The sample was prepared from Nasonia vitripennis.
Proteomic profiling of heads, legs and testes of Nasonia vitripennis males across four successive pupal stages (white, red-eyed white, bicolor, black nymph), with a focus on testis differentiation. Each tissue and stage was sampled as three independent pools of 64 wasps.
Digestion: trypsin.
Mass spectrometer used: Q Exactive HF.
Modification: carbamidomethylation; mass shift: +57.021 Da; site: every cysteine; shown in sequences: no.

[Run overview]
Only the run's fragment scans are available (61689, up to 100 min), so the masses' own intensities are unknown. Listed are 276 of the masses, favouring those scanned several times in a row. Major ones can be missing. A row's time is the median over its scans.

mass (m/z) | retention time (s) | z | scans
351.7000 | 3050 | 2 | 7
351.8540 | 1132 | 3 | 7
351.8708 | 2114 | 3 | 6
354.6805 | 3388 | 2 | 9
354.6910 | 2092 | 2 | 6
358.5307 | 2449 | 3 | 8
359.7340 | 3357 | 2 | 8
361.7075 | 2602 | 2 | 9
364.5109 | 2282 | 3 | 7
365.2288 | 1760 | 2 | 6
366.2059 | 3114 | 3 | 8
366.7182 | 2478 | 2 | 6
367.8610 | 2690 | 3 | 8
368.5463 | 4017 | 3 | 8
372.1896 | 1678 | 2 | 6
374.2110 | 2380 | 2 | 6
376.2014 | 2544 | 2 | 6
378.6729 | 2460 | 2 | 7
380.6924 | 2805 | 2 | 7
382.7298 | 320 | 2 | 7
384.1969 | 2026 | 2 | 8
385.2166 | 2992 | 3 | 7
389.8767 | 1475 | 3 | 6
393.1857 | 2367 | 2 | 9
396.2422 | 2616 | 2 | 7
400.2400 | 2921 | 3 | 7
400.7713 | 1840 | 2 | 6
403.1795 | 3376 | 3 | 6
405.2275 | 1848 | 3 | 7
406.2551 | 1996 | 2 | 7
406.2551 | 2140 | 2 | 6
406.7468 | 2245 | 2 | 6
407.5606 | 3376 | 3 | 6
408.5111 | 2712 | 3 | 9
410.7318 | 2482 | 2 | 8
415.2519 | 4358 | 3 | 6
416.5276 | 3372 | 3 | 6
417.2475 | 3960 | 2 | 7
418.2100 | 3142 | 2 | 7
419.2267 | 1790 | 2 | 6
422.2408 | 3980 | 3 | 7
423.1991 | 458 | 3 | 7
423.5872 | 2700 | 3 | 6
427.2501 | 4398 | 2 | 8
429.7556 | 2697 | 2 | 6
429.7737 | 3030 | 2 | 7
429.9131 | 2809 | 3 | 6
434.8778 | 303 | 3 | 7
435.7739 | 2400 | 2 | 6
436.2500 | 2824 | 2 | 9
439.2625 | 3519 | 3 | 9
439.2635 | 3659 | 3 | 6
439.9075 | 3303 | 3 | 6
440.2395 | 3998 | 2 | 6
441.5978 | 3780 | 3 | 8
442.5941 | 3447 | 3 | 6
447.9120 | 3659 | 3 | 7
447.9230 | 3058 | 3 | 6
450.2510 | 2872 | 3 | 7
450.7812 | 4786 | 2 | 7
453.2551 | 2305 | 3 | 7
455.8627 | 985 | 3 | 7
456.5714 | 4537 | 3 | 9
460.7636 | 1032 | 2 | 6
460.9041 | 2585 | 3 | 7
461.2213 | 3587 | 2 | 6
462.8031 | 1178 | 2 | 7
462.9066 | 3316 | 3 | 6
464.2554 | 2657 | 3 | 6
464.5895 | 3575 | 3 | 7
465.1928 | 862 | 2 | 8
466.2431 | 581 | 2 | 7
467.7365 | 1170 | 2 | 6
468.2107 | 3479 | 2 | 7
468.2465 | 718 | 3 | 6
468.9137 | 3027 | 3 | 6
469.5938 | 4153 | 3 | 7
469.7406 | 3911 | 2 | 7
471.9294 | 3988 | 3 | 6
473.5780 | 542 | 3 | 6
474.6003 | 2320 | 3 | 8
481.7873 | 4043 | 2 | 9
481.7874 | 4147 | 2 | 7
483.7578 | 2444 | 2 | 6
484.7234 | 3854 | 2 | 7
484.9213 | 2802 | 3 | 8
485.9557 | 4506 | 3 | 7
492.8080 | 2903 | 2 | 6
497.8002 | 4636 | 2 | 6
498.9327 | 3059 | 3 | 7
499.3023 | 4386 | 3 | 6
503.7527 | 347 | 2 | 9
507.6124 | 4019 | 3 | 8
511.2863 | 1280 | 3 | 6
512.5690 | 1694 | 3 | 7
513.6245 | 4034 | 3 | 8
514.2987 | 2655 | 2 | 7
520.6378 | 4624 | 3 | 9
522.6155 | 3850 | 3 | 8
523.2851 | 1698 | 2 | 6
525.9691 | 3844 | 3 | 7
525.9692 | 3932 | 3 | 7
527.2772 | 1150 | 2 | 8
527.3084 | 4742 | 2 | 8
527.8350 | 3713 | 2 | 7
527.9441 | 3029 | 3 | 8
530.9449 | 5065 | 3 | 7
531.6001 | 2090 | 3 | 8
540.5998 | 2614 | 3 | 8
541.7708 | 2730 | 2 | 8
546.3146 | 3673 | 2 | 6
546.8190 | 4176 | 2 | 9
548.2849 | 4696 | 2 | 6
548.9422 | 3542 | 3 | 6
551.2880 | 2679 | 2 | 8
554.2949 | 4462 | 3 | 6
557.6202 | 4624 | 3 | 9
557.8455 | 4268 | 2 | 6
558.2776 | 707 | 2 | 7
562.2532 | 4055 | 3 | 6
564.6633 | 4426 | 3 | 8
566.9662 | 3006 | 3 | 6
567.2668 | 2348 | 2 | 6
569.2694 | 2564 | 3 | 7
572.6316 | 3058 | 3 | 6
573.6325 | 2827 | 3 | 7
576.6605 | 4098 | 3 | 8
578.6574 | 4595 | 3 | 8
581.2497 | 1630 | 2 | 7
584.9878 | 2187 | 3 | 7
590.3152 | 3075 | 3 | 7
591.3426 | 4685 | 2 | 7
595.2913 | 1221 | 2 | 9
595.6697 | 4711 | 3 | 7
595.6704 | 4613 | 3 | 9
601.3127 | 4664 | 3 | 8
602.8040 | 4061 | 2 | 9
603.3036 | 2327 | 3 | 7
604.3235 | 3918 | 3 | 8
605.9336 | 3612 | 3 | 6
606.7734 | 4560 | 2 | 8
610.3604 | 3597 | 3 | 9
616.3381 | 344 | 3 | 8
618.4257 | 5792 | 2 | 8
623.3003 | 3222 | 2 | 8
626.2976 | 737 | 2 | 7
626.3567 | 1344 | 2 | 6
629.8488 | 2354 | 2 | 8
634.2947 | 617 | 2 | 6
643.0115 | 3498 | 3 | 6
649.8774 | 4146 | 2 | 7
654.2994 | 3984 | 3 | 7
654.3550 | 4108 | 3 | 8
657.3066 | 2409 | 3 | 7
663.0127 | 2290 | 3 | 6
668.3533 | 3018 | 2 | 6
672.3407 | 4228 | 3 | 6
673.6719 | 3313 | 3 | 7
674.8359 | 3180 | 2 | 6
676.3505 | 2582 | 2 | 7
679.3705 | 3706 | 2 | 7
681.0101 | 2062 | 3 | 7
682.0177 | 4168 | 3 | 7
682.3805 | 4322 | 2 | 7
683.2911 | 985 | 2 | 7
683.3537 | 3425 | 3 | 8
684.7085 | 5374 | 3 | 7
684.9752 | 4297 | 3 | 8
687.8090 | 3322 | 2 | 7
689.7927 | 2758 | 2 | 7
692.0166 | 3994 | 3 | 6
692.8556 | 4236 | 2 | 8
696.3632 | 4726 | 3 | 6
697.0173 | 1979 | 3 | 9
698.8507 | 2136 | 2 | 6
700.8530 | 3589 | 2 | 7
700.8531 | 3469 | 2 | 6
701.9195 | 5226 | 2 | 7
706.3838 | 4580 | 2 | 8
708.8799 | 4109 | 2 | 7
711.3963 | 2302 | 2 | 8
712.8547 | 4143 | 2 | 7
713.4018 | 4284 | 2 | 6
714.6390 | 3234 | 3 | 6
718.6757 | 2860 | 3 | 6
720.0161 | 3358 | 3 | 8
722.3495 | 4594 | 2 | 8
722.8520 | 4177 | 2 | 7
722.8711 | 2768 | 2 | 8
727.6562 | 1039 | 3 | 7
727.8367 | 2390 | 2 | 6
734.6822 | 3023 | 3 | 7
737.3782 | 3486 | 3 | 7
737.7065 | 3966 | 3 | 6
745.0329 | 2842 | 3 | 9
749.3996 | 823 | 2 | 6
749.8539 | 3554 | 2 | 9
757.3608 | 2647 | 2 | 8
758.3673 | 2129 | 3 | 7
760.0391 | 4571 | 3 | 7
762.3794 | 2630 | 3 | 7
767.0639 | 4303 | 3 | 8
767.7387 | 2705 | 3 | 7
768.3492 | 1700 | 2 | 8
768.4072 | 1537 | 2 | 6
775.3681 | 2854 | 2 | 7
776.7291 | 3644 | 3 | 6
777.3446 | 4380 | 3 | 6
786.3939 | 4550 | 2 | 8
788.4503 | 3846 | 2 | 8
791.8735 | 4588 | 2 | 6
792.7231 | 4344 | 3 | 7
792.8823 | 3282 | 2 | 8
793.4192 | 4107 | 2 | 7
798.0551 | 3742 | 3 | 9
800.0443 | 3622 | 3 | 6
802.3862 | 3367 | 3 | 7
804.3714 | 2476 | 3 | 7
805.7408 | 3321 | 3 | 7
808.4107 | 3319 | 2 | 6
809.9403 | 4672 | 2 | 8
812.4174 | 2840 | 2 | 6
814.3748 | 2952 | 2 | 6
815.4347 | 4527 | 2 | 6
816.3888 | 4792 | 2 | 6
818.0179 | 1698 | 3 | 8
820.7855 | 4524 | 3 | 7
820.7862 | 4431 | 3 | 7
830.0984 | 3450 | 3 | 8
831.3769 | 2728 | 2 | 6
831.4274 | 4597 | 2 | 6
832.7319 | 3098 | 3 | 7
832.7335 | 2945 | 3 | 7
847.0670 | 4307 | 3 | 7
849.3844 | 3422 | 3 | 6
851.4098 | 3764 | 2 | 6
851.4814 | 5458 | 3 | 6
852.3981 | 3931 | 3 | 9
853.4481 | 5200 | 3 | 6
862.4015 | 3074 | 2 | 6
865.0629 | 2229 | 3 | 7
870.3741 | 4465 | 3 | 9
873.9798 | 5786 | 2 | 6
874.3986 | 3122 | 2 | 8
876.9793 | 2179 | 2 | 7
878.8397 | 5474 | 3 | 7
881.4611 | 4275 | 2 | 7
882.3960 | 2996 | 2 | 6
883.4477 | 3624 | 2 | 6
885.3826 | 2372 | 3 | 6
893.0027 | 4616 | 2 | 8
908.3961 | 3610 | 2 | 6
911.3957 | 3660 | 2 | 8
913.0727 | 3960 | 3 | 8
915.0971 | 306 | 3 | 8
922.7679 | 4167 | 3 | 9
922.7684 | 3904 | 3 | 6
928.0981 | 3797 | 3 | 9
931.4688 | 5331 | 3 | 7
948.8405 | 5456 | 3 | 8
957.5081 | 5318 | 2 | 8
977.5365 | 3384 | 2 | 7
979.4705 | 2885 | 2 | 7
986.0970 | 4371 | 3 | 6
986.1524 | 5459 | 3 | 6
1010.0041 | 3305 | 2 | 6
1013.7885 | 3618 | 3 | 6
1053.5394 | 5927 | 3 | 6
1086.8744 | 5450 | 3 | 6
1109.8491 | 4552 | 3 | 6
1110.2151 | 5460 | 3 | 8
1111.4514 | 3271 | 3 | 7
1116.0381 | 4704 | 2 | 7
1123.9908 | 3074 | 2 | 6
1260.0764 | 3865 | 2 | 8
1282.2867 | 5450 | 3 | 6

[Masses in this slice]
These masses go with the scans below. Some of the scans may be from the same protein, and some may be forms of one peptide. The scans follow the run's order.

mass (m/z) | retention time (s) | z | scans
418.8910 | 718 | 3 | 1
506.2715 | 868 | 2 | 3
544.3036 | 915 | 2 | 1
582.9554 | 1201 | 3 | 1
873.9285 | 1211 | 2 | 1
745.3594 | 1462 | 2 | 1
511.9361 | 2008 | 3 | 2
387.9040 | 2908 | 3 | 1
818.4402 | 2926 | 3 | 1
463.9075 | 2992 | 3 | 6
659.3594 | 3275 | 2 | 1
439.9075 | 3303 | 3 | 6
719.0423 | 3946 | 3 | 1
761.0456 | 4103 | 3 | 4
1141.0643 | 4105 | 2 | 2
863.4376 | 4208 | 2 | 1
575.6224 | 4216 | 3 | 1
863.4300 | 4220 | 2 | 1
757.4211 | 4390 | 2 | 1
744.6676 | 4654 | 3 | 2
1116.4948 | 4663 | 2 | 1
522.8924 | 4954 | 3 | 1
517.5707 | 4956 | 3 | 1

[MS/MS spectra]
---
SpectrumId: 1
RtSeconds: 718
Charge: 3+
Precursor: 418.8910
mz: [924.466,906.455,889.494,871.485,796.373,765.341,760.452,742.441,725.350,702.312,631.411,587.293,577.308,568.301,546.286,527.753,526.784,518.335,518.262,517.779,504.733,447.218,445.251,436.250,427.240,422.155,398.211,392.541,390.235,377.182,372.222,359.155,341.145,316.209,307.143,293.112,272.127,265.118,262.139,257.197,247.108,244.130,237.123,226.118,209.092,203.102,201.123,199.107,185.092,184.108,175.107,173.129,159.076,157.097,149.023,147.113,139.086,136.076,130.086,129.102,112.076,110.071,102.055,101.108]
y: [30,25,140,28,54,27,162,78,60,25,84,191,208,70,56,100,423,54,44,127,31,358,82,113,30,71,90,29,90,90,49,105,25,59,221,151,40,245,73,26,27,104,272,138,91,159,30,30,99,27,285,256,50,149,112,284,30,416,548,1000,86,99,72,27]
Sequence: TTYEEIKKDK (high)
Annotated peaks: K immonium = 101.108; E immonium = 102.055; y1-H2O = 129.102; y1-NH3 = 130.086; Y immonium = 136.076; y1 = 147.113; a2 = 175.107; b2-H2O = 185.092; b2 = 203.102; int TY-CO = 237.123; y2-H2O = 244.130; int TY-H2O = 247.108; int KK = 257.197; y2 = 262.139; int TY = 265.118; int YE = 293.112; y5^2+ = 316.209; y3-H2O = 372.222; y3 = 390.235; int YEE = 422.155; y7-H2O^2+ = 436.250; y7^2+ = 445.251; y8-H2O^2+ = 517.779; y8-NH3^2+ = 518.262; y4 = 518.335; y8^2+ = 526.784; y9-H2O^2+ = 568.301; y9^2+ = 577.308; y5 = 631.411; y6-H2O = 742.441; y6 = 760.452; y7-H2O = 871.485; y7 = 889.494

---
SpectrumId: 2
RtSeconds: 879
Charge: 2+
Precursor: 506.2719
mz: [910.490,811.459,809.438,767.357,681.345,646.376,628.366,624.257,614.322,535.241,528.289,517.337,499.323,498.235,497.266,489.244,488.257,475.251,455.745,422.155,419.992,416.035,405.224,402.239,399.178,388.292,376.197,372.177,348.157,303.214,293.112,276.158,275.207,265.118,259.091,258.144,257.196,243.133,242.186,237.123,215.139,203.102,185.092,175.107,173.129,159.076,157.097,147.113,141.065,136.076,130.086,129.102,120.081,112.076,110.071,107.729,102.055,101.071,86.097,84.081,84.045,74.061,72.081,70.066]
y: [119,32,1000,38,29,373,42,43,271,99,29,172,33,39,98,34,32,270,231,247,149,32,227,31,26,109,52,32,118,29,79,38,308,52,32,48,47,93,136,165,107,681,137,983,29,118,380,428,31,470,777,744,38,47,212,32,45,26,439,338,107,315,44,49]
Relative to scan 1, the neutral mass is about 243.12 Da lighter. Shared peaks include scan 1's b2 and y1. Shifted by that mass, divided by the ion's charge: scan 1's y4 to 275.207 (y2 here), y5 to 388.292 (y3 here), y6 to 517.337 (y4 here), y7 to 646.376 (y5 here), y8^2+ to 405.224 (y6^2+ here).
Sequence: TTYEEIKK (high)
Annotated peaks: a1 = 74.061; E-H2O immonium = 84.045; K-NH3 immonium = 84.081; L/I immonium = 86.097; E immonium = 102.055; y1-H2O = 129.102; y1-NH3 = 130.086; Y immonium = 136.076; y1 = 147.113; a2 = 175.107; b2-H2O = 185.092; b2 = 203.102; int EI-CO = 215.139; int TY-CO = 237.123; int IK = 242.186; int EI = 243.133; y2-H2O = 257.196; int EE = 259.091; int TY = 265.118; y2 = 275.207; int YE = 293.112; b3-H2O = 348.157; int EEI = 372.177; y3 = 388.292; y6^2+ = 405.224; int YEE = 422.155; y7^2+ = 455.745; precursor-H2O^2+ = 497.266; y4-H2O = 499.323; y4 = 517.337; int YEEI = 535.241; b5 = 624.257; y5-H2O = 628.366; y5 = 646.376; y6 = 809.438; y7 = 910.490

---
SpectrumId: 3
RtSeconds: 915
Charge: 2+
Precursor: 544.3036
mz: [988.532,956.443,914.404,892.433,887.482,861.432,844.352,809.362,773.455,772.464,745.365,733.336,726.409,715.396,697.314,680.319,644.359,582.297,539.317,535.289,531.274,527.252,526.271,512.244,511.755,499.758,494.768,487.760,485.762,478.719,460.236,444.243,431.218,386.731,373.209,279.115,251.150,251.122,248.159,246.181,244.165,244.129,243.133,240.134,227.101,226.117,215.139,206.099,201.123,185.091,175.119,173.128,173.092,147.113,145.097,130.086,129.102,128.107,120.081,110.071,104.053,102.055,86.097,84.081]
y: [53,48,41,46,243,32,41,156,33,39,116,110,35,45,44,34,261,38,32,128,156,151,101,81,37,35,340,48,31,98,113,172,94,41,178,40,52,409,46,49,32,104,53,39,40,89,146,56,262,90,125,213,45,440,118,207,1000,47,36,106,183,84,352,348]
Sequence: VTDKLASPEK (high)
Annotated peaks: K-NH3 immonium = 84.081; L/I immonium = 86.097; E immonium = 102.055; y1-H2O = 129.102; y1-NH3 = 130.086; y1 = 147.113; a2 = 173.128; int SP = 185.091; b2 = 201.123; int PE = 227.101; int DK = 244.129; y3 = 373.209; y7^2+ = 386.731; b4 = 444.243; y4 = 460.236; y9-H2O^2+ = 485.762; y9^2+ = 494.768; y5 = 531.274; precursor-H2O^2+ = 535.289; b5-H2O = 539.317; y6 = 644.359; b7 = 715.396; y7 = 772.464; y8 = 887.482; y9 = 988.532

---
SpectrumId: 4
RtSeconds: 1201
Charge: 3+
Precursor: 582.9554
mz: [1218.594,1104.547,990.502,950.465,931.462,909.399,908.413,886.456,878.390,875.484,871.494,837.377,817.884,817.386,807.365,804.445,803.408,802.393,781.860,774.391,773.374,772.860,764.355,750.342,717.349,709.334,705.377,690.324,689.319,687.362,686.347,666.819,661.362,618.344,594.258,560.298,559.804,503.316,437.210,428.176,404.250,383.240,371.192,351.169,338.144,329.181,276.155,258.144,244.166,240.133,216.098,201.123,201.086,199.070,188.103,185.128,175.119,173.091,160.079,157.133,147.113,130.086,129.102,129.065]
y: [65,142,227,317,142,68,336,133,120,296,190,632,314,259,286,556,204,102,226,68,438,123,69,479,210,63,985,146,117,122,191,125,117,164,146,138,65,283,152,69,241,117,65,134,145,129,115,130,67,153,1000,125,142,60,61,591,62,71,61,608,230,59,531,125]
Sequence: IAETNNNDAVSDVKEK (high)
Annotated peaks: y1-H2O = 129.102; y1-NH3 = 130.086; y1 = 147.113; a2 = 157.133; int AE-CO = 173.091; b2 = 185.128; int AE = 201.086; y2-H2O = 258.144; y2 = 276.155; y3 = 404.250; y4 = 503.316; y5 = 618.344; y12^2+ = 666.819; y6-H2O = 687.362; y6 = 705.377; y13^2+ = 717.349; y14-H2O^2+ = 772.860; y14^2+ = 781.860; y7 = 804.445; y15^2+ = 817.386; y15^2+ isotope = 817.884; y8 = 875.484; y9 = 990.502; y10 = 1104.547; y11 = 1218.594
Further peaks fit a co-eluting peptide: TNLSGVQDGM(+15.99)K (2+, m/z 583.28): b2 = 216.098; b3 = 329.181; y3 = 351.169; y5 = 594.258; y7 = 750.342; y8 = 837.377; y9 = 950.465

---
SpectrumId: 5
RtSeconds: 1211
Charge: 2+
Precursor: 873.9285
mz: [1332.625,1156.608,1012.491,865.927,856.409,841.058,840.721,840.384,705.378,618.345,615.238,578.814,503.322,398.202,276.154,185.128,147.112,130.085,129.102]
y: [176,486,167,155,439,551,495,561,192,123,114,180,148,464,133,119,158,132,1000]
Same neutral mass as scan 4, at another charge and at about the same time. Shared peaks include scan 4's b2, y1, y2, y4, y5 and y6.
Sequence: IAETNNNDAVSDVKEK (fairly high)
Annotated peaks: y1-H2O = 129.102; y1-NH3 = 130.085; y1 = 147.112; b2 = 185.128; y2 = 276.154; y4 = 503.322; y5 = 618.345; y6 = 705.378; y12 = 1332.625

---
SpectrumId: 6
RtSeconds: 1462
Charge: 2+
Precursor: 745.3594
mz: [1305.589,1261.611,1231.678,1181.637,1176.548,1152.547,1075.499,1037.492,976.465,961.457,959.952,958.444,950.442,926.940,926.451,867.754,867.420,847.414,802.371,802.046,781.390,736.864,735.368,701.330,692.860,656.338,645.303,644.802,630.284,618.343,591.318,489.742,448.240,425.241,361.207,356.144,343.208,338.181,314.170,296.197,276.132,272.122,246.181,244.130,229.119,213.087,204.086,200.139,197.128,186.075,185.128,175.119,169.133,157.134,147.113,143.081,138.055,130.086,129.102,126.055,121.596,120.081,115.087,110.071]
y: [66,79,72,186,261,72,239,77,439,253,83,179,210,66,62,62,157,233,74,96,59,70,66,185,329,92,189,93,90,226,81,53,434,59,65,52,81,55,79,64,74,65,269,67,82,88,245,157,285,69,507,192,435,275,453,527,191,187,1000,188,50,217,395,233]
Relative to scan 5, the neutral mass is about 257.14 Da lighter. Shared peaks include that scan's b2 and y1. Shifted by that mass: that scan's y4 to 246.181 (y2 here), y5 to 361.207 (y3 here), y6 to 448.240 (y4 here), y12 to 1075.499 (y10 here).
Sequence: IAETNNNDAVSDVK (high)
Annotated peaks: y1-H2O = 129.102; y1-NH3 = 130.086; y1 = 147.113; a2 = 157.134; b2 = 185.128; y2 = 246.181; b3 = 314.170; y3 = 361.207; y4 = 448.240; y6 = 618.343; y8 = 847.414; y9 = 961.457; y10 = 1075.499; y11 = 1176.548; y12 = 1305.589

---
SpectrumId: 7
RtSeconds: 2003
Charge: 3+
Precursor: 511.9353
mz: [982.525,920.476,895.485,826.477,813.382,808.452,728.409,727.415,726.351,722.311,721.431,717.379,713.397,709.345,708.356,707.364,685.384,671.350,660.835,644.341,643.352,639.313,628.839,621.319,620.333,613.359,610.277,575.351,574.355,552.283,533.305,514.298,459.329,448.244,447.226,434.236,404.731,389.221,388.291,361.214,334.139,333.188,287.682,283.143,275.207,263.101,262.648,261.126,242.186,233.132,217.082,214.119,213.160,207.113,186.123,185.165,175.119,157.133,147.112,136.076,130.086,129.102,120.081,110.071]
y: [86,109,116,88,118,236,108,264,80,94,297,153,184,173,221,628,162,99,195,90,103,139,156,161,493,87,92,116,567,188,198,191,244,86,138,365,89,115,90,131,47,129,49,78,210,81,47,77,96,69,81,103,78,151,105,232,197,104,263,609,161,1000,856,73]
Sequence: KM(+15.99)LYSSSFDALKK (high)
Annotated peaks: F immonium = 120.081; y1-H2O = 129.102; y1-NH3 = 130.086; Y immonium = 136.076; y1 = 147.112; int M(+15.99)L-CO = 233.132; int LK = 242.186; int M(+15.99)L = 261.126; int FD = 263.101; y2 = 275.207; y5^2+ = 287.682; int FDA = 334.139; y6^2+ = 361.214; y3 = 388.291; b3 = 389.221; y7^2+ = 404.731; int FDAL = 447.226; y8^2+ = 448.244; y4 = 459.329; b4 = 552.283; y5 = 574.355; b5 = 639.313; y6 = 721.431; b6 = 726.351; y7 = 808.452; b7 = 813.382; y8 = 895.485; y9 = 982.525

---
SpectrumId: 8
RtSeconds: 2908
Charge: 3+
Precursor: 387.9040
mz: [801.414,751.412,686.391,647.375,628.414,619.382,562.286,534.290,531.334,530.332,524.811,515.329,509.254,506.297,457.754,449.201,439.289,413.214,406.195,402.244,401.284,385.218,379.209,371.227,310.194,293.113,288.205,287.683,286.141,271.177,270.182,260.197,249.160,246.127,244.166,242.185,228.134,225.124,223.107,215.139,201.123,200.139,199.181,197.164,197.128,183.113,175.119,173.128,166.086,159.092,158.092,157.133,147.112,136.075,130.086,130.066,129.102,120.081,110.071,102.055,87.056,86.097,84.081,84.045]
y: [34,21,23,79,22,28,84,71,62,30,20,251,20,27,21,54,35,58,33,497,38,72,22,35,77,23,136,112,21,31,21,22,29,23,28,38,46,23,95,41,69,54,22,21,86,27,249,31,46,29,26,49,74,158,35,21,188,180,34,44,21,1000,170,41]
Sequence: IKEYLINIR (high)
Annotated peaks: E-H2O immonium = 84.045; K-NH3 immonium = 84.081; L/I immonium = 86.097; N immonium = 87.056; E immonium = 102.055; Y immonium = 136.075; y1-NH3 = 158.092; y1 = 175.119; int IN-CO = 200.139; int IN = 228.134; b2 = 242.185; y2-NH3 = 271.177; y2 = 288.205; int EY = 293.113; b3 = 371.227; y3-NH3 = 385.218; y3 = 402.244; int EYL = 406.195; a4 = 506.297; y4 = 515.329; y8^2+ = 524.811; b4 = 534.290; a5 = 619.382; y5 = 628.414; b5 = 647.375

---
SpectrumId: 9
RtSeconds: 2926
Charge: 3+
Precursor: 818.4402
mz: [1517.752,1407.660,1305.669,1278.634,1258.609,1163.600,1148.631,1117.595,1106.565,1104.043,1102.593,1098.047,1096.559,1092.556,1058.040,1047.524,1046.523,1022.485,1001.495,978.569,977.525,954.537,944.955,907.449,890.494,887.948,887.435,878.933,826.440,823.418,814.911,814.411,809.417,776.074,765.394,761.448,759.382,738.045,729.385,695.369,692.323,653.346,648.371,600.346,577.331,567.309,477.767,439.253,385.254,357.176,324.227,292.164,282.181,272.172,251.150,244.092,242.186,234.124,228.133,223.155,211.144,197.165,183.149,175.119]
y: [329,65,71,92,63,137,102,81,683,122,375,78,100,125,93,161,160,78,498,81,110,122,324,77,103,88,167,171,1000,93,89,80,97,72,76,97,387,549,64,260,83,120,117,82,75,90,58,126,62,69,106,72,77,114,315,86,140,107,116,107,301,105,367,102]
Sequence: KIPIIDQQPDTSYKPEGTAVPR (high)
Annotated peaks: y1 = 175.119; int IP-CO = 183.149; int IP = 211.144; b2 = 242.186; int DQ = 244.092; y2 = 272.172; y6-NH3^2+ = 292.164; int IPI = 324.227; int IDQ = 357.176; int PIID = 439.253; y9^2+ = 477.767; int PIIDQ = 567.309; y6 = 600.346; y12^2+ = 653.346; int PDTSYK = 692.323; int PIIDQQ = 695.369; y7 = 729.385; y20^3+ = 738.045; y14^2+ = 759.382; y8-NH3 = 809.417; y15-H2O^2+ = 814.411; y15-NH3^2+ = 814.911; y15^2+ = 823.418; y8 = 826.440; y16-NH3^2+ = 878.933; y16^2+ = 887.435; y17^2+ = 944.955; y9 = 954.537; y18^2+ = 1001.495; y19^2+ = 1058.040; y20-NH3^2+ = 1098.047; y20^2+ = 1106.565; y10 = 1117.595; b10 = 1148.631; y12 = 1305.669; y14 = 1517.752

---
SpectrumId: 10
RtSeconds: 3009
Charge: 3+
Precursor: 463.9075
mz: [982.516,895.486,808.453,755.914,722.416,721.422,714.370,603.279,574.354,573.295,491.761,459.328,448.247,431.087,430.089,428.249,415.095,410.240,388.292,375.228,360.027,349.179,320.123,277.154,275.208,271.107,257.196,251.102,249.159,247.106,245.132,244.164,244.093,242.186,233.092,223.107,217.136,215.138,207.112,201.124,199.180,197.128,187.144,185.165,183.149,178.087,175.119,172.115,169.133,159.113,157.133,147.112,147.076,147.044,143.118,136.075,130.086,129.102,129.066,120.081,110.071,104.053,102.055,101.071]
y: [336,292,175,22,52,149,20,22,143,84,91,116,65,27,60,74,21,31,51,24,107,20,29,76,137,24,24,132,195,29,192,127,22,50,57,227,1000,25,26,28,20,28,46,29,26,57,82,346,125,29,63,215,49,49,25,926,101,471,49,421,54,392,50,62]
Relative to scan 7, the neutral mass is about 144.08 Da lighter. Shared peaks include scan 7's y3, y4, y5, y6, y7, y8, y8^2+ and y9. Shifted by that mass: scan 7's b3 to 245.132 (b2 here).
Sequence: MLYSSSFDALKK (high)
Annotated peaks: M immonium = 104.053; F immonium = 120.081; y1-H2O = 129.102; y1-NH3 = 130.086; Y immonium = 136.075; y1 = 147.112; a2 = 217.136; int YS-CO = 223.107; int YS-H2O = 233.092; int LK = 242.186; b2 = 245.132; int LY-CO = 249.159; int YS = 251.102; y2-H2O = 257.196; y2 = 275.208; int LY = 277.154; y3 = 388.292; int DALK = 428.249; y8^2+ = 448.247; y4 = 459.328; y9^2+ = 491.761; y10^2+ = 573.295; y5 = 574.354; y6 = 721.422; y7 = 808.453; y8 = 895.486; y9 = 982.516

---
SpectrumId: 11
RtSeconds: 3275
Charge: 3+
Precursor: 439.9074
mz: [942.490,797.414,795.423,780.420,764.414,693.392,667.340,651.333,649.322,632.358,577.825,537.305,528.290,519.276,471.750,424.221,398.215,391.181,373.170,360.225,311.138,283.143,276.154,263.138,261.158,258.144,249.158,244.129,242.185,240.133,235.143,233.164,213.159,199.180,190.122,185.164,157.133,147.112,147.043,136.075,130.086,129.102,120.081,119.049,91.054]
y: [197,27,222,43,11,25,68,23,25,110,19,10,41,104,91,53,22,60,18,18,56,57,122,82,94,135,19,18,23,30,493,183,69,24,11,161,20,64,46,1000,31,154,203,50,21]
Sequence: YVIFYIKDEK (high)
Annotated peaks: F immonium = 120.081; y1-H2O = 129.102; y1-NH3 = 130.086; Y immonium = 136.075; y1 = 147.112; int VI-CO = 185.164; int VI = 213.159; int IF-CO = 233.164; a2 = 235.143; int IK = 242.185; int KD = 244.129; y2-H2O = 258.144; int IF = 261.158; b2 = 263.138; y2 = 276.154; int FY-CO = 283.143; int FY = 311.138; int VIF = 360.225; y3-H2O = 373.170; y3 = 391.181; y6^2+ = 398.215; int IFY = 424.221; y7^2+ = 471.750; y4 = 519.276; y8^2+ = 528.290; int IFYI = 537.305; y9^2+ = 577.825; y5 = 632.358; y6 = 795.423; y7 = 942.490

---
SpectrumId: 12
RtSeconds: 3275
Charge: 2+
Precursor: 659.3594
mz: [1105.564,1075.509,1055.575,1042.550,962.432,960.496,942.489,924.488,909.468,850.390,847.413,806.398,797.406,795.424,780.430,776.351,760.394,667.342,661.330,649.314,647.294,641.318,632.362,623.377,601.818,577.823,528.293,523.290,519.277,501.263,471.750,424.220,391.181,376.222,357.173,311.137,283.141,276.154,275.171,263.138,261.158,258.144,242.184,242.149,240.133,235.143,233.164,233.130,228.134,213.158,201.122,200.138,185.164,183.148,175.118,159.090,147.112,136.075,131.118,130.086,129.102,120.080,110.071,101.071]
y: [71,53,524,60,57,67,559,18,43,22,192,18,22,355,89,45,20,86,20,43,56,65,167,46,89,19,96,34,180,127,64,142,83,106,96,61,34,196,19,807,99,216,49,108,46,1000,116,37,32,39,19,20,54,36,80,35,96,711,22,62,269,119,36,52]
The same neutral mass as scan 11, at another charge and at about the same time. The peaks in common include scan 11's y3, y4, y5, y6, y7, y7^2+, y8^2+ and y9^2+.
Sequence: YVIFYIKDEK (high)
Annotated peaks: F immonium = 120.080; y1-H2O = 129.102; y1-NH3 = 130.086; Y immonium = 136.075; y1 = 147.112; int VI-CO = 185.164; int VI = 213.158; int IF-CO = 233.164; a2 = 235.143; int IK = 242.184; y2-H2O = 258.144; int IF = 261.158; b2 = 263.138; y2 = 276.154; int FY-CO = 283.141; int FY = 311.137; b3 = 376.222; y3 = 391.181; int IFY = 424.220; y7^2+ = 471.750; y4-H2O = 501.263; y4 = 519.277; b4 = 523.290; y8^2+ = 528.293; y9^2+ = 577.823; y5 = 632.362; y6 = 795.424; y7-H2O = 924.488; y7 = 942.489; b8 = 1042.550; y8 = 1055.575

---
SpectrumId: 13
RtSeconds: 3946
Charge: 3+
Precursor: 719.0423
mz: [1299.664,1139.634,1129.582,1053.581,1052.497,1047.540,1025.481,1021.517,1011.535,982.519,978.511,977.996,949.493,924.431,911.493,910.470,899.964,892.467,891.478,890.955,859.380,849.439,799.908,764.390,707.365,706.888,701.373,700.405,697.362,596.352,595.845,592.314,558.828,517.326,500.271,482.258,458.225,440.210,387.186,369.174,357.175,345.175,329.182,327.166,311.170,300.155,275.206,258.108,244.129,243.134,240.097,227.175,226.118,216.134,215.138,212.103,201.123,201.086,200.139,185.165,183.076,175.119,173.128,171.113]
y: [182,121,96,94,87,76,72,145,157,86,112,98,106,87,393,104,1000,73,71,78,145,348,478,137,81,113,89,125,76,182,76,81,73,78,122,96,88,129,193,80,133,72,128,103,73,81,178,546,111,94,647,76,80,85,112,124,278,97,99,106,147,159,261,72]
Sequence: (+42.01)-ASGVTVADICKTTYEEIKK (fairly high)
Annotated peaks: int VA = 171.113; int VT-CO = 173.128; b2-H2O = 183.076; b2 = 201.086; int VT = 201.123; int EI-CO = 215.138; int SGV-H2O = 226.118; b3-H2O = 240.097; int EI = 243.134; int SGV = 244.129; b3 = 258.108; y2 = 275.206; int ADI = 300.155; a4 = 329.182; int SGVT = 345.175; b4 = 357.175; int TVAD = 387.186; b5-H2O = 440.210; b5 = 458.225; int EEIK = 500.271; y4 = 517.326; y12^2+ = 764.390; y13^2+ = 799.908; y14^2+ = 849.439; y15-H2O^2+ = 890.955; y7-H2O = 892.467; y15^2+ = 899.964; y16^2+ = 949.493; y17^2+ = 977.996; y8 = 1011.535; y18^2+ = 1021.517; y9 = 1139.634; y10 = 1299.664

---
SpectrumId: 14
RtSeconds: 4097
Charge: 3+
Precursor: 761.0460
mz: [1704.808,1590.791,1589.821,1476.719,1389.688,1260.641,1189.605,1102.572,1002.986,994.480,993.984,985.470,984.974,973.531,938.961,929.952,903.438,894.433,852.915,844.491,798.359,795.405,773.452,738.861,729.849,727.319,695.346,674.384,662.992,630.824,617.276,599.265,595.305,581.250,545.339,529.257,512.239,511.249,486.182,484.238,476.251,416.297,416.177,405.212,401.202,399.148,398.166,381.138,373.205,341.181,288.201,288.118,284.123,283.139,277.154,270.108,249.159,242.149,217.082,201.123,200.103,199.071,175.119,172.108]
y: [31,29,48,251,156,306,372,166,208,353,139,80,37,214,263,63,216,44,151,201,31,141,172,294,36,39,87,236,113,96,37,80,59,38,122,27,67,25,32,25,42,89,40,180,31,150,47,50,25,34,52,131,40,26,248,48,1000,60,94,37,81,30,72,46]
Sequence: YIQATDLSEASEEAVEEKLR (high)
Annotated peaks: int QA-CO = 172.108; y1 = 175.119; int TD-H2O = 199.071; int QA = 200.103; int LS = 201.123; int TD = 217.082; int IQ = 242.149; a2 = 249.159; int ATD-H2O = 270.108; b2 = 277.154; int ATD = 288.118; y2 = 288.201; int ATDL = 401.202; b3 = 405.212; int QATD = 416.177; y3 = 416.297; b4 = 476.251; y4 = 545.339; y10^2+ = 595.305; y11^2+ = 630.824; y5 = 674.384; y12^2+ = 695.346; y13-H2O^2+ = 729.849; y13^2+ = 738.861; y6 = 773.452; y14^2+ = 795.405; y7 = 844.491; y15^2+ = 852.915; y16-H2O^2+ = 894.433; y16^2+ = 903.438; y17-H2O^2+ = 929.952; y17^2+ = 938.961; y8 = 973.531; y18-H2O^2+ = 993.984; y18-NH3^2+ = 994.480; y18^2+ = 1002.986; y9 = 1102.572; y10 = 1189.605; y11 = 1260.641; y12 = 1389.688; y13 = 1476.719; y15 = 1704.808

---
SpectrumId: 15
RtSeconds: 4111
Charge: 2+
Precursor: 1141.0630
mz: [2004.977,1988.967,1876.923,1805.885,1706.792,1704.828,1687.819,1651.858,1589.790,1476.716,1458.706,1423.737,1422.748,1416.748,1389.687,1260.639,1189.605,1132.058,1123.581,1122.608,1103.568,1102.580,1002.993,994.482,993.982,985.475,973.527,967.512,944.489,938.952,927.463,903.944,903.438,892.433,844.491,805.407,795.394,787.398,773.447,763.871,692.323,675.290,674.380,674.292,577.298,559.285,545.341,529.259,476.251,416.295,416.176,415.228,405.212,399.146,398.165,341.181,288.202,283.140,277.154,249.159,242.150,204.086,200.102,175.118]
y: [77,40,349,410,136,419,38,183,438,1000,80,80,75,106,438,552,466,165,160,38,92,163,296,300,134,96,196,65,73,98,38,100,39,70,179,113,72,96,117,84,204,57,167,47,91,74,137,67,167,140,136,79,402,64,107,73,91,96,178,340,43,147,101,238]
The same neutral mass as scan 14, in a different charge state and at about the same time. Shared peaks include scan 14's y11, y12, y13, y14^2+, y15, y16^2+, y17^2+ and y18^2+.
Sequence: YIQATDLSEASEEAVEEKLR (high)
Annotated peaks: y1 = 175.118; int QA = 200.102; int IQ = 242.150; a2 = 249.159; b2 = 277.154; y2 = 288.202; b3 = 405.212; int QATD = 416.176; y3 = 416.295; b4 = 476.251; y4 = 545.341; b5-H2O = 559.285; b5 = 577.298; y5 = 674.380; b6-NH3 = 675.290; b6 = 692.323; y6 = 773.447; b7-H2O = 787.398; y14^2+ = 795.394; b7 = 805.407; y7 = 844.491; b8 = 892.433; y16^2+ = 903.438; y17^2+ = 938.952; y8 = 973.527; y18-H2O^2+ = 993.982; y18-NH3^2+ = 994.482; y18^2+ = 1002.993; y9 = 1102.580; precursor-H2O^2+ = 1132.058; y10 = 1189.605; y11 = 1260.639; y12 = 1389.687; y13-H2O = 1458.706; y13 = 1476.716; y14 = 1589.790; y15-NH3 = 1687.819; y15 = 1704.828; y16 = 1805.885; y17 = 1876.923; y18 = 2004.977

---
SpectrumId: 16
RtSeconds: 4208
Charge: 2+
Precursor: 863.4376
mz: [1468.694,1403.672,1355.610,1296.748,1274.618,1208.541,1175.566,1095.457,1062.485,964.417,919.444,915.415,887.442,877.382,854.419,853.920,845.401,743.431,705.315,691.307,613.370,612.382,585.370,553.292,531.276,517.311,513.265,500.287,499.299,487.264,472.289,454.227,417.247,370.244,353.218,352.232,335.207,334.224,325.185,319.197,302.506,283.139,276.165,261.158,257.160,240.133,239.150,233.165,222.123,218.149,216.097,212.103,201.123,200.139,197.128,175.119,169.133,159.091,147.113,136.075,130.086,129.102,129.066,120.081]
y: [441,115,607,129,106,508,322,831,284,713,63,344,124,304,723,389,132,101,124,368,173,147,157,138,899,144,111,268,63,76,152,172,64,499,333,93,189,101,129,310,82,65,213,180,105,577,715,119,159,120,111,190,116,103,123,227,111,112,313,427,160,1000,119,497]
Sequence: QKLFLMSWCPDTAK selected as M+1 (high)
Annotated peaks: F immonium = 120.081; y1-H2O = 129.102; y1-NH3 = 130.086; y1 = 147.113; W immonium = 159.091; y2-H2O = 200.139; y2-NH3 = 201.123; y2 = 218.149; int LF-CO = 233.165; b2-H2O = 239.150; b2-NH3 = 240.133; b2 = 257.160; int LF = 261.158; y3 = 319.197; b3-H2O = 352.232; b3-NH3 = 353.218; b3 = 370.244; b4-H2O = 499.299; b4-NH3 = 500.287; y5-H2O = 513.265; b4 = 517.311; y5 = 531.276; b5-H2O = 612.382; b5-NH3 = 613.370; y6 = 691.307; b6-H2O = 743.431; precursor-H2O^2+ = 853.920; precursor-NH3^2+ = 854.419; y7 = 877.382; y8 = 964.417; y9 = 1095.457; y10 = 1208.541; y11 = 1355.610; y12 = 1468.694

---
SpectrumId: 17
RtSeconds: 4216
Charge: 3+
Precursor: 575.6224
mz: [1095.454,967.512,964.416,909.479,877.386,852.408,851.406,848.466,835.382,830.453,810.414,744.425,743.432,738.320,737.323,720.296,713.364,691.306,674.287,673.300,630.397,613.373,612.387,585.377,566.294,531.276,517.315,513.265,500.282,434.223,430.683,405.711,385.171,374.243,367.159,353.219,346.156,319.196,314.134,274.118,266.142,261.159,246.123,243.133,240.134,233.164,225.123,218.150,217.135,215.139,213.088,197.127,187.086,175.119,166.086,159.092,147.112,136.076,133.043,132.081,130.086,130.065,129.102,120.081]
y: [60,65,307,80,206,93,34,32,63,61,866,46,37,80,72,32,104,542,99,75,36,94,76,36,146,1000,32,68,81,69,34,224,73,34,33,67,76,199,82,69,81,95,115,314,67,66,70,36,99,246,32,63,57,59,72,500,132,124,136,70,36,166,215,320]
Sequence: QKLFLMSWCPDTAK (high)
Annotated peaks: b2-H2O^2+ = 120.081; y1-H2O = 129.102; y1-NH3 = 130.086; C(cam) immonium = 133.043; y1 = 147.112; W immonium = 159.092; int PD = 213.088; y2 = 218.150; int LF-CO = 233.164; b2-NH3 = 240.134; int SW-CO = 246.123; int LF = 261.159; y5^2+ = 266.142; int SW = 274.118; int PDT = 314.134; y3 = 319.196; y6^2+ = 346.156; b3-NH3 = 353.219; int LFL = 374.243; int PDTA = 385.171; y7-NH3^2+ = 430.683; y4 = 434.223; b4-NH3 = 500.282; y5-H2O = 513.265; b4 = 517.315; y5 = 531.276; b5-H2O = 612.387; b5-NH3 = 613.373; b5 = 630.397; y6-H2O = 673.300; y6-NH3 = 674.287; y6 = 691.306; b6-H2O = 743.432; b7-H2O = 830.453; b7 = 848.466; y7 = 877.386; y8 = 964.416; y9 = 1095.454
Further peaks fit a co-eluting peptide: ELVPFYVER (2+, m/z 576.31): y1 = 175.119; b2 = 243.133; y4 = 566.294; y5 = 713.364; y6 = 810.414; y7 = 909.479

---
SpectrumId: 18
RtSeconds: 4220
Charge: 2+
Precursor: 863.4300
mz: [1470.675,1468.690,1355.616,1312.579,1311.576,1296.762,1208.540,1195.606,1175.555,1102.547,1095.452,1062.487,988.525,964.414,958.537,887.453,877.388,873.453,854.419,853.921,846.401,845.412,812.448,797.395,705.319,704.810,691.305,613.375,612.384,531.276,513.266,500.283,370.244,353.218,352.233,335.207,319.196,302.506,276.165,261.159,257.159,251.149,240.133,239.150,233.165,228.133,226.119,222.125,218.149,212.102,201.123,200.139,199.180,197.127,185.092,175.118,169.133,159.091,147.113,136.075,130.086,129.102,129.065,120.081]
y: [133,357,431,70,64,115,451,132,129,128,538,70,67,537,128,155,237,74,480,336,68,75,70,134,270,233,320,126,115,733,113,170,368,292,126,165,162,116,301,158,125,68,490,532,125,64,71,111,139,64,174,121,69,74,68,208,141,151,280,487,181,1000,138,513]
Sequence: QKLFLMSWCPDTAK selected as M+1 (high)
Annotated peaks: F immonium = 120.081; y1-H2O = 129.102; y1-NH3 = 130.086; y1 = 147.113; W immonium = 159.091; y2-H2O = 200.139; y2-NH3 = 201.123; y2 = 218.149; int LF-CO = 233.165; b2-H2O = 239.150; b2-NH3 = 240.133; b2 = 257.159; int LF = 261.159; y3 = 319.196; b3-H2O = 352.233; b3-NH3 = 353.218; b3 = 370.244; b4-NH3 = 500.283; y5-H2O = 513.266; y5 = 531.276; b5-H2O = 612.384; b5-NH3 = 613.375; y6 = 691.305; precursor-H2O^2+ = 853.921; precursor-NH3^2+ = 854.419; y7 = 877.388; y8 = 964.414; y9 = 1095.452; y10 = 1208.540; y11 = 1355.616; y12 = 1468.690

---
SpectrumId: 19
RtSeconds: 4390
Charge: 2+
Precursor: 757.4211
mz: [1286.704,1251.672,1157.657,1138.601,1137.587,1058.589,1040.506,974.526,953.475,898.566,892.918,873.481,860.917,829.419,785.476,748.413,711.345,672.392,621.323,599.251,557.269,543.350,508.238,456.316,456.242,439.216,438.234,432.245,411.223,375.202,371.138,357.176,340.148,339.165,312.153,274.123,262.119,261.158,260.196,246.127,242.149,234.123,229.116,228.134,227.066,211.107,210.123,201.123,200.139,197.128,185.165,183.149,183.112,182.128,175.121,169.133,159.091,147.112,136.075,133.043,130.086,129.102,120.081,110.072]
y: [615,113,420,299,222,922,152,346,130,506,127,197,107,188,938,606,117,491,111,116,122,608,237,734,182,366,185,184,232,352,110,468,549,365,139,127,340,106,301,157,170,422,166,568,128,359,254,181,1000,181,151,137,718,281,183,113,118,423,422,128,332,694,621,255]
Sequence: QVEVCILESPVIK (high)
Annotated peaks: y1-H2O = 129.102; y1-NH3 = 130.086; C(cam) immonium = 133.043; y1 = 147.112; int PV-CO = 169.133; int PV = 197.128; a2 = 200.139; int VE-CO = 201.123; b2-H2O = 210.123; b2-NH3 = 211.107; b2 = 228.134; int VE = 229.116; int CI-CO = 246.127; y2 = 260.196; int CI = 274.123; b3-H2O = 339.165; b3-NH3 = 340.148; b3 = 357.176; b4-H2O = 438.234; b4-NH3 = 439.216; b4 = 456.242; y4 = 456.316; y5 = 543.350; b5-NH3 = 599.251; y6 = 672.392; b6-H2O = 711.345; precursor-H2O^2+ = 748.413; y7 = 785.476; y8 = 898.566; b8-H2O = 953.475; b9-H2O = 1040.506; y9 = 1058.589; y10 = 1157.657; y11 = 1286.704

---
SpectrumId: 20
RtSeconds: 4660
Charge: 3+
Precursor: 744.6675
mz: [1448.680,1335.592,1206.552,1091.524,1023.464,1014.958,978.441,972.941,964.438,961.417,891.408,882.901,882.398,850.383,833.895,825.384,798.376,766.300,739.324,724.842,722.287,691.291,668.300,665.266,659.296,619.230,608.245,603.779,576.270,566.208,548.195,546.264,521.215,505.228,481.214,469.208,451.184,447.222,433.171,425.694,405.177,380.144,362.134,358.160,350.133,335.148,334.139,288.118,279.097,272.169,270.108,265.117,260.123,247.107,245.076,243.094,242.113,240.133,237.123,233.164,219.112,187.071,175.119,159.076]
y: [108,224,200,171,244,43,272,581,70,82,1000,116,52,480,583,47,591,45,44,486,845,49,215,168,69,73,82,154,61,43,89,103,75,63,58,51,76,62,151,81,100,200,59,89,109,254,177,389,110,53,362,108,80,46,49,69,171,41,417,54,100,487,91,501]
Sequence: DATYDAFLEDLQKGGSGECR (high)
Annotated peaks: a2 = 159.076; y1 = 175.119; b2 = 187.071; int AF = 219.112; int TY-CO = 237.123; int ED = 245.076; int TY-H2O = 247.107; a3 = 260.123; int TY = 265.117; b3-H2O = 270.108; int YD = 279.097; b3 = 288.118; int DAF = 334.139; y2 = 335.148; int YDA = 350.133; int LED = 358.160; int TYD-H2O = 362.134; int TYD = 380.144; y8^2+ = 425.694; b4-H2O = 433.171; int DAFL = 447.222; b4 = 451.184; y9-NH3^2+ = 481.214; int FLED = 505.228; y4 = 521.215; y10^2+ = 546.264; b5-H2O = 548.195; b5 = 566.208; y11^2+ = 603.779; y5 = 608.245; b6-H2O = 619.230; y12-H2O^2+ = 659.296; y6 = 665.266; y12^2+ = 668.300; y7 = 722.287; y13^2+ = 724.842; b7-H2O = 766.300; y14^2+ = 798.376; y15-NH3^2+ = 825.384; y15^2+ = 833.895; y8 = 850.383; y16-H2O^2+ = 882.398; y16-NH3^2+ = 882.901; y16^2+ = 891.408; y9-NH3 = 961.417; y17^2+ = 972.941; y9 = 978.441; y18-NH3^2+ = 1014.958; y18^2+ = 1023.464; y10 = 1091.524; y11 = 1206.552; y12 = 1335.592; y13 = 1448.680

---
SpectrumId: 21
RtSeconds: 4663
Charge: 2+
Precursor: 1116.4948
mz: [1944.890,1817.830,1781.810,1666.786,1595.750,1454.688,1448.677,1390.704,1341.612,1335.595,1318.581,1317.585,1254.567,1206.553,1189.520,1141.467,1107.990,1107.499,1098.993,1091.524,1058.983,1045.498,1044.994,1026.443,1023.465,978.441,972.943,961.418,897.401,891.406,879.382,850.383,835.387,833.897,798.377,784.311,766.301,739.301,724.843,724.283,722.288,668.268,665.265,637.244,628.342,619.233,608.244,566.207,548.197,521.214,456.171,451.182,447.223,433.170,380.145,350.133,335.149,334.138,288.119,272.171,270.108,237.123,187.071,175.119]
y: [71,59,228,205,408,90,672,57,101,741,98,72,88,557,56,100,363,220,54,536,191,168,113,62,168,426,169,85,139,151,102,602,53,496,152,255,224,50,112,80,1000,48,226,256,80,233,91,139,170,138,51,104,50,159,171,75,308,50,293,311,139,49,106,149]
The same neutral mass as scan 20, at another charge and at about the same time. Shared peaks include that scan's y12, y13, y13^2+, y14^2+, y15^2+, y16^2+, y17^2+ and y18^2+.
Sequence: DATYDAFLEDLQKGGSGECR (high)
Annotated peaks: y1 = 175.119; b2 = 187.071; b3-H2O = 270.108; b3 = 288.119; int DAF = 334.138; y2 = 335.149; int YDA = 350.133; int TYD = 380.145; b4-H2O = 433.170; int DAFL = 447.223; b4 = 451.182; y4 = 521.214; b5-H2O = 548.197; b5 = 566.207; y5 = 608.244; b6-H2O = 619.233; b6 = 637.244; y6 = 665.265; y7 = 722.288; y13^2+ = 724.843; b7-H2O = 766.301; b7 = 784.311; y14^2+ = 798.377; y15^2+ = 833.897; y8 = 850.383; b8-H2O = 879.382; y16^2+ = 891.406; b8 = 897.401; y9-NH3 = 961.418; y17^2+ = 972.943; y9 = 978.441; y18^2+ = 1023.465; b9 = 1026.443; y19^2+ = 1058.983; y10 = 1091.524; precursor-H2O^2+ = 1107.499; precursor-NH3^2+ = 1107.990; b10 = 1141.467; y11-NH3 = 1189.520; y11 = 1206.553; y12-H2O = 1317.585; y12-H2O isotope = 1318.581; y12 = 1335.595; y13 = 1448.677; y14 = 1595.750; y15 = 1666.786; y16 = 1781.810; y17 = 1944.890

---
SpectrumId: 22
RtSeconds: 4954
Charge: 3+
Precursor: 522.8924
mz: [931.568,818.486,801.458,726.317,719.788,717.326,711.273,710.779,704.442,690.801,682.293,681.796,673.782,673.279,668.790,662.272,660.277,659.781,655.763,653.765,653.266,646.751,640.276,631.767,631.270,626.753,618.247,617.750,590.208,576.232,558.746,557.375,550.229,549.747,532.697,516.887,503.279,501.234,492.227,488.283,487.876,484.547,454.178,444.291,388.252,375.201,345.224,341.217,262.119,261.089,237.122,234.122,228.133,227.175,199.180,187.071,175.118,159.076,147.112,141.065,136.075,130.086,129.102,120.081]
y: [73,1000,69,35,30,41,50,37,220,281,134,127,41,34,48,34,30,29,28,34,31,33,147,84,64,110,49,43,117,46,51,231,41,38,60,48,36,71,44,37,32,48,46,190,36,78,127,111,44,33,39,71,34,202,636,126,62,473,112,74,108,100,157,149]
Relative to scan 21, this peptide measures about 665.32 Da lighter. Shared peaks include that scan's b2. Moved by the same mass, divided by the ion's charge: scan 21's y16^2+ to 558.746 (y9^2+ here), y17^2+ to 640.276 (y10^2+ here), y18^2+ to 690.801 (y11^2+ here), y19^2+ to 726.317 (y12^2+ here).
Sequence: DATYDAFLEDLQK plus a calcium ion in place of two protons (+37.947 Da), site not determined (fairly high)
Annotated peaks: F immonium = 120.081; y1-H2O = 129.102; y1-NH3 = 130.086; Y immonium = 136.075; y1 = 147.112; a2 = 159.076; b2 = 187.071; y3 = 388.252; y12^3+ = 484.547; y4 = 503.279; precursor-H2O^3+ = 516.887; y9-NH3^2+ = 550.229; y9^2+ = 558.746; y10-H2O^2+ = 631.270; y10-NH3^2+ = 631.767; y10^2+ = 640.276; y11-H2O^2+ = 681.796; y11-NH3^2+ = 682.293; y11^2+ = 690.801; y12^2+ = 726.317

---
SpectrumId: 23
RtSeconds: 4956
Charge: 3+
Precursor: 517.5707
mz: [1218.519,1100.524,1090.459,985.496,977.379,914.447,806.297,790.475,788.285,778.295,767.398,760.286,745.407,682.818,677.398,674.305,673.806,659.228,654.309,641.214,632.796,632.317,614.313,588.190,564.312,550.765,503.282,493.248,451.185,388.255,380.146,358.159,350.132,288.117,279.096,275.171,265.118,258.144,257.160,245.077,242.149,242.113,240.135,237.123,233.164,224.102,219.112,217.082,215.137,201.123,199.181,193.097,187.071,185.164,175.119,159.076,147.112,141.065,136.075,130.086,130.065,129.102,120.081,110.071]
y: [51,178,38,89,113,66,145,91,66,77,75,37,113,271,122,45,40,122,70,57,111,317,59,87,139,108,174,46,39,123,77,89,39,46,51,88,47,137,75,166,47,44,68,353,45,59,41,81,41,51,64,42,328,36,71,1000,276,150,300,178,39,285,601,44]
Against scan 22, this peptide measures about 15.97 Da lighter. Shared peaks include scan 22's b2, y1, y3 and y4. Shifted by that mass, divided by the ion's charge: scan 22's y9^2+ to 550.765, y11^2+ to 682.818.
Sequence: DATYDAFLEDLQK + a sodium ion in place of a proton (+21.982 Da) (site open) (fairly high)
Annotated peaks: F immonium = 120.081; y1-H2O = 129.102; y1-NH3 = 130.086; Y immonium = 136.075; y1 = 147.112; a2 = 159.076; b2 = 187.071; int ED-CO = 217.082; int AF = 219.112; int TY-CO = 237.123; int LQ = 242.149; int ED = 245.077; y2-H2O = 257.160; y2-NH3 = 258.144; int TY = 265.118; y2 = 275.171; b3 = 288.117; int LED = 358.159; y3 = 388.255; b4 = 451.185; y4 = 503.282; y9^2+ = 550.765; b5 = 588.190; y5-H2O = 614.313; b6-H2O = 641.214; b6 = 659.228; y11-NH3^2+ = 674.305; y11^2+ = 682.818; y6 = 745.407; b7-H2O = 788.285; b7 = 806.297; y9 = 1100.524

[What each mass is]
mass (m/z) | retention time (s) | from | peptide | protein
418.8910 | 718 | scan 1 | TTYEEIKKDK | ADF-H domain-containing protein (A0A7M7LJ61)
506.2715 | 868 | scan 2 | TTYEEIKK | ADF-H domain-containing protein (A0A7M7LJ61)
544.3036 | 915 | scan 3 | VTDKLASPEK | Uncharacterized protein (A0A7M7TC53)
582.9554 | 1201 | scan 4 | IAETNNNDAVSDVKEK | Uncharacterized protein (A0A7M7TC53)
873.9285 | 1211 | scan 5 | IAETNNNDAVSDVKEK | Uncharacterized protein (A0A7M7TC53)
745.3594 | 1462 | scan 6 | IAETNNNDAVSDVK | Uncharacterized protein (A0A7M7TC53)
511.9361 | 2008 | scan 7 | KM(+15.99)LYSSSFDALKK | ADF-H domain-containing protein (A0A7M7LJ61)
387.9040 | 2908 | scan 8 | IKEYLINIR | Uncharacterized protein (A0A7M7TC53)
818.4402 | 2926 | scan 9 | KIPIIDQQPDTSYKPEGTAVPR | Uncharacterized protein (A0A7M7TC53)
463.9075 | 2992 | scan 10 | MLYSSSFDALKK | ADF-H domain-containing protein (A0A7M7LJ61)
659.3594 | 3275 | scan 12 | YVIFYIKDEK | ADF-H domain-containing protein (A0A7M7LJ61)
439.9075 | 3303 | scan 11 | YVIFYIKDEK | ADF-H domain-containing protein (A0A7M7LJ61)
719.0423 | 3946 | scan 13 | (+42.01)-ASGVTVADICKTTYEEIKK | ADF-H domain-containing protein (A0A7M7LJ61)
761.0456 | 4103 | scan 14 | YIQATDLSEASEEAVEEKLR | ADF-H domain-containing protein (A0A7M7LJ61)
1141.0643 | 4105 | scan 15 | YIQATDLSEASEEAVEEKLR | ADF-H domain-containing protein (A0A7M7LJ61)
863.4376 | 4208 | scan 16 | QKLFLMSWCPDTAK selected as M+1 | ADF-H domain-containing protein (A0A7M7LJ61)
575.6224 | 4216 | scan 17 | QKLFLMSWCPDTAK | ADF-H domain-containing protein (A0A7M7LJ61)
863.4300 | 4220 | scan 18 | QKLFLMSWCPDTAK selected as M+1 | ADF-H domain-containing protein (A0A7M7LJ61)
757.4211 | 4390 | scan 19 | QVEVCILESPVIK | Uncharacterized protein (A0A7M7TC53)
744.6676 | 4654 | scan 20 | DATYDAFLEDLQKGGSGECR | ADF-H domain-containing protein (A0A7M7LJ61)
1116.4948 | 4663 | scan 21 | DATYDAFLEDLQKGGSGECR | ADF-H domain-containing protein (A0A7M7LJ61)
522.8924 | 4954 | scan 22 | DATYDAFLEDLQK, carrying a calcium ion in place of two protons (+37.947 Da) at an undetermined site | ADF-H domain-containing protein (A0A7M7LJ61)
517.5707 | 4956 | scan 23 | DATYDAFLEDLQK, carrying a sodium ion in place of a proton (+21.982 Da) at an undetermined site | ADF-H domain-containing protein (A0A7M7LJ61)

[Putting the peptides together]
- Scans 1, 2, 7, 10, 11, 12, 13, 14, 15, 16, 17, 18, 20, 21, 22 and 23: 10 peptides of ADF-H domain-containing protein (100113672, A0A7M7LJ61). These scans cover residues 2-22, 26-35, 46-65, 87-100, 104-116 and 124-143 of its 148 residues.
- Scans 3, 4, 5, 6, 8, 9 and 19: 6 peptides of Uncharacterized protein (100115223, A0A7M7TC53). These scans cover residues 43-68, 71-92, 263-275 and 315-323 of its 363 residues.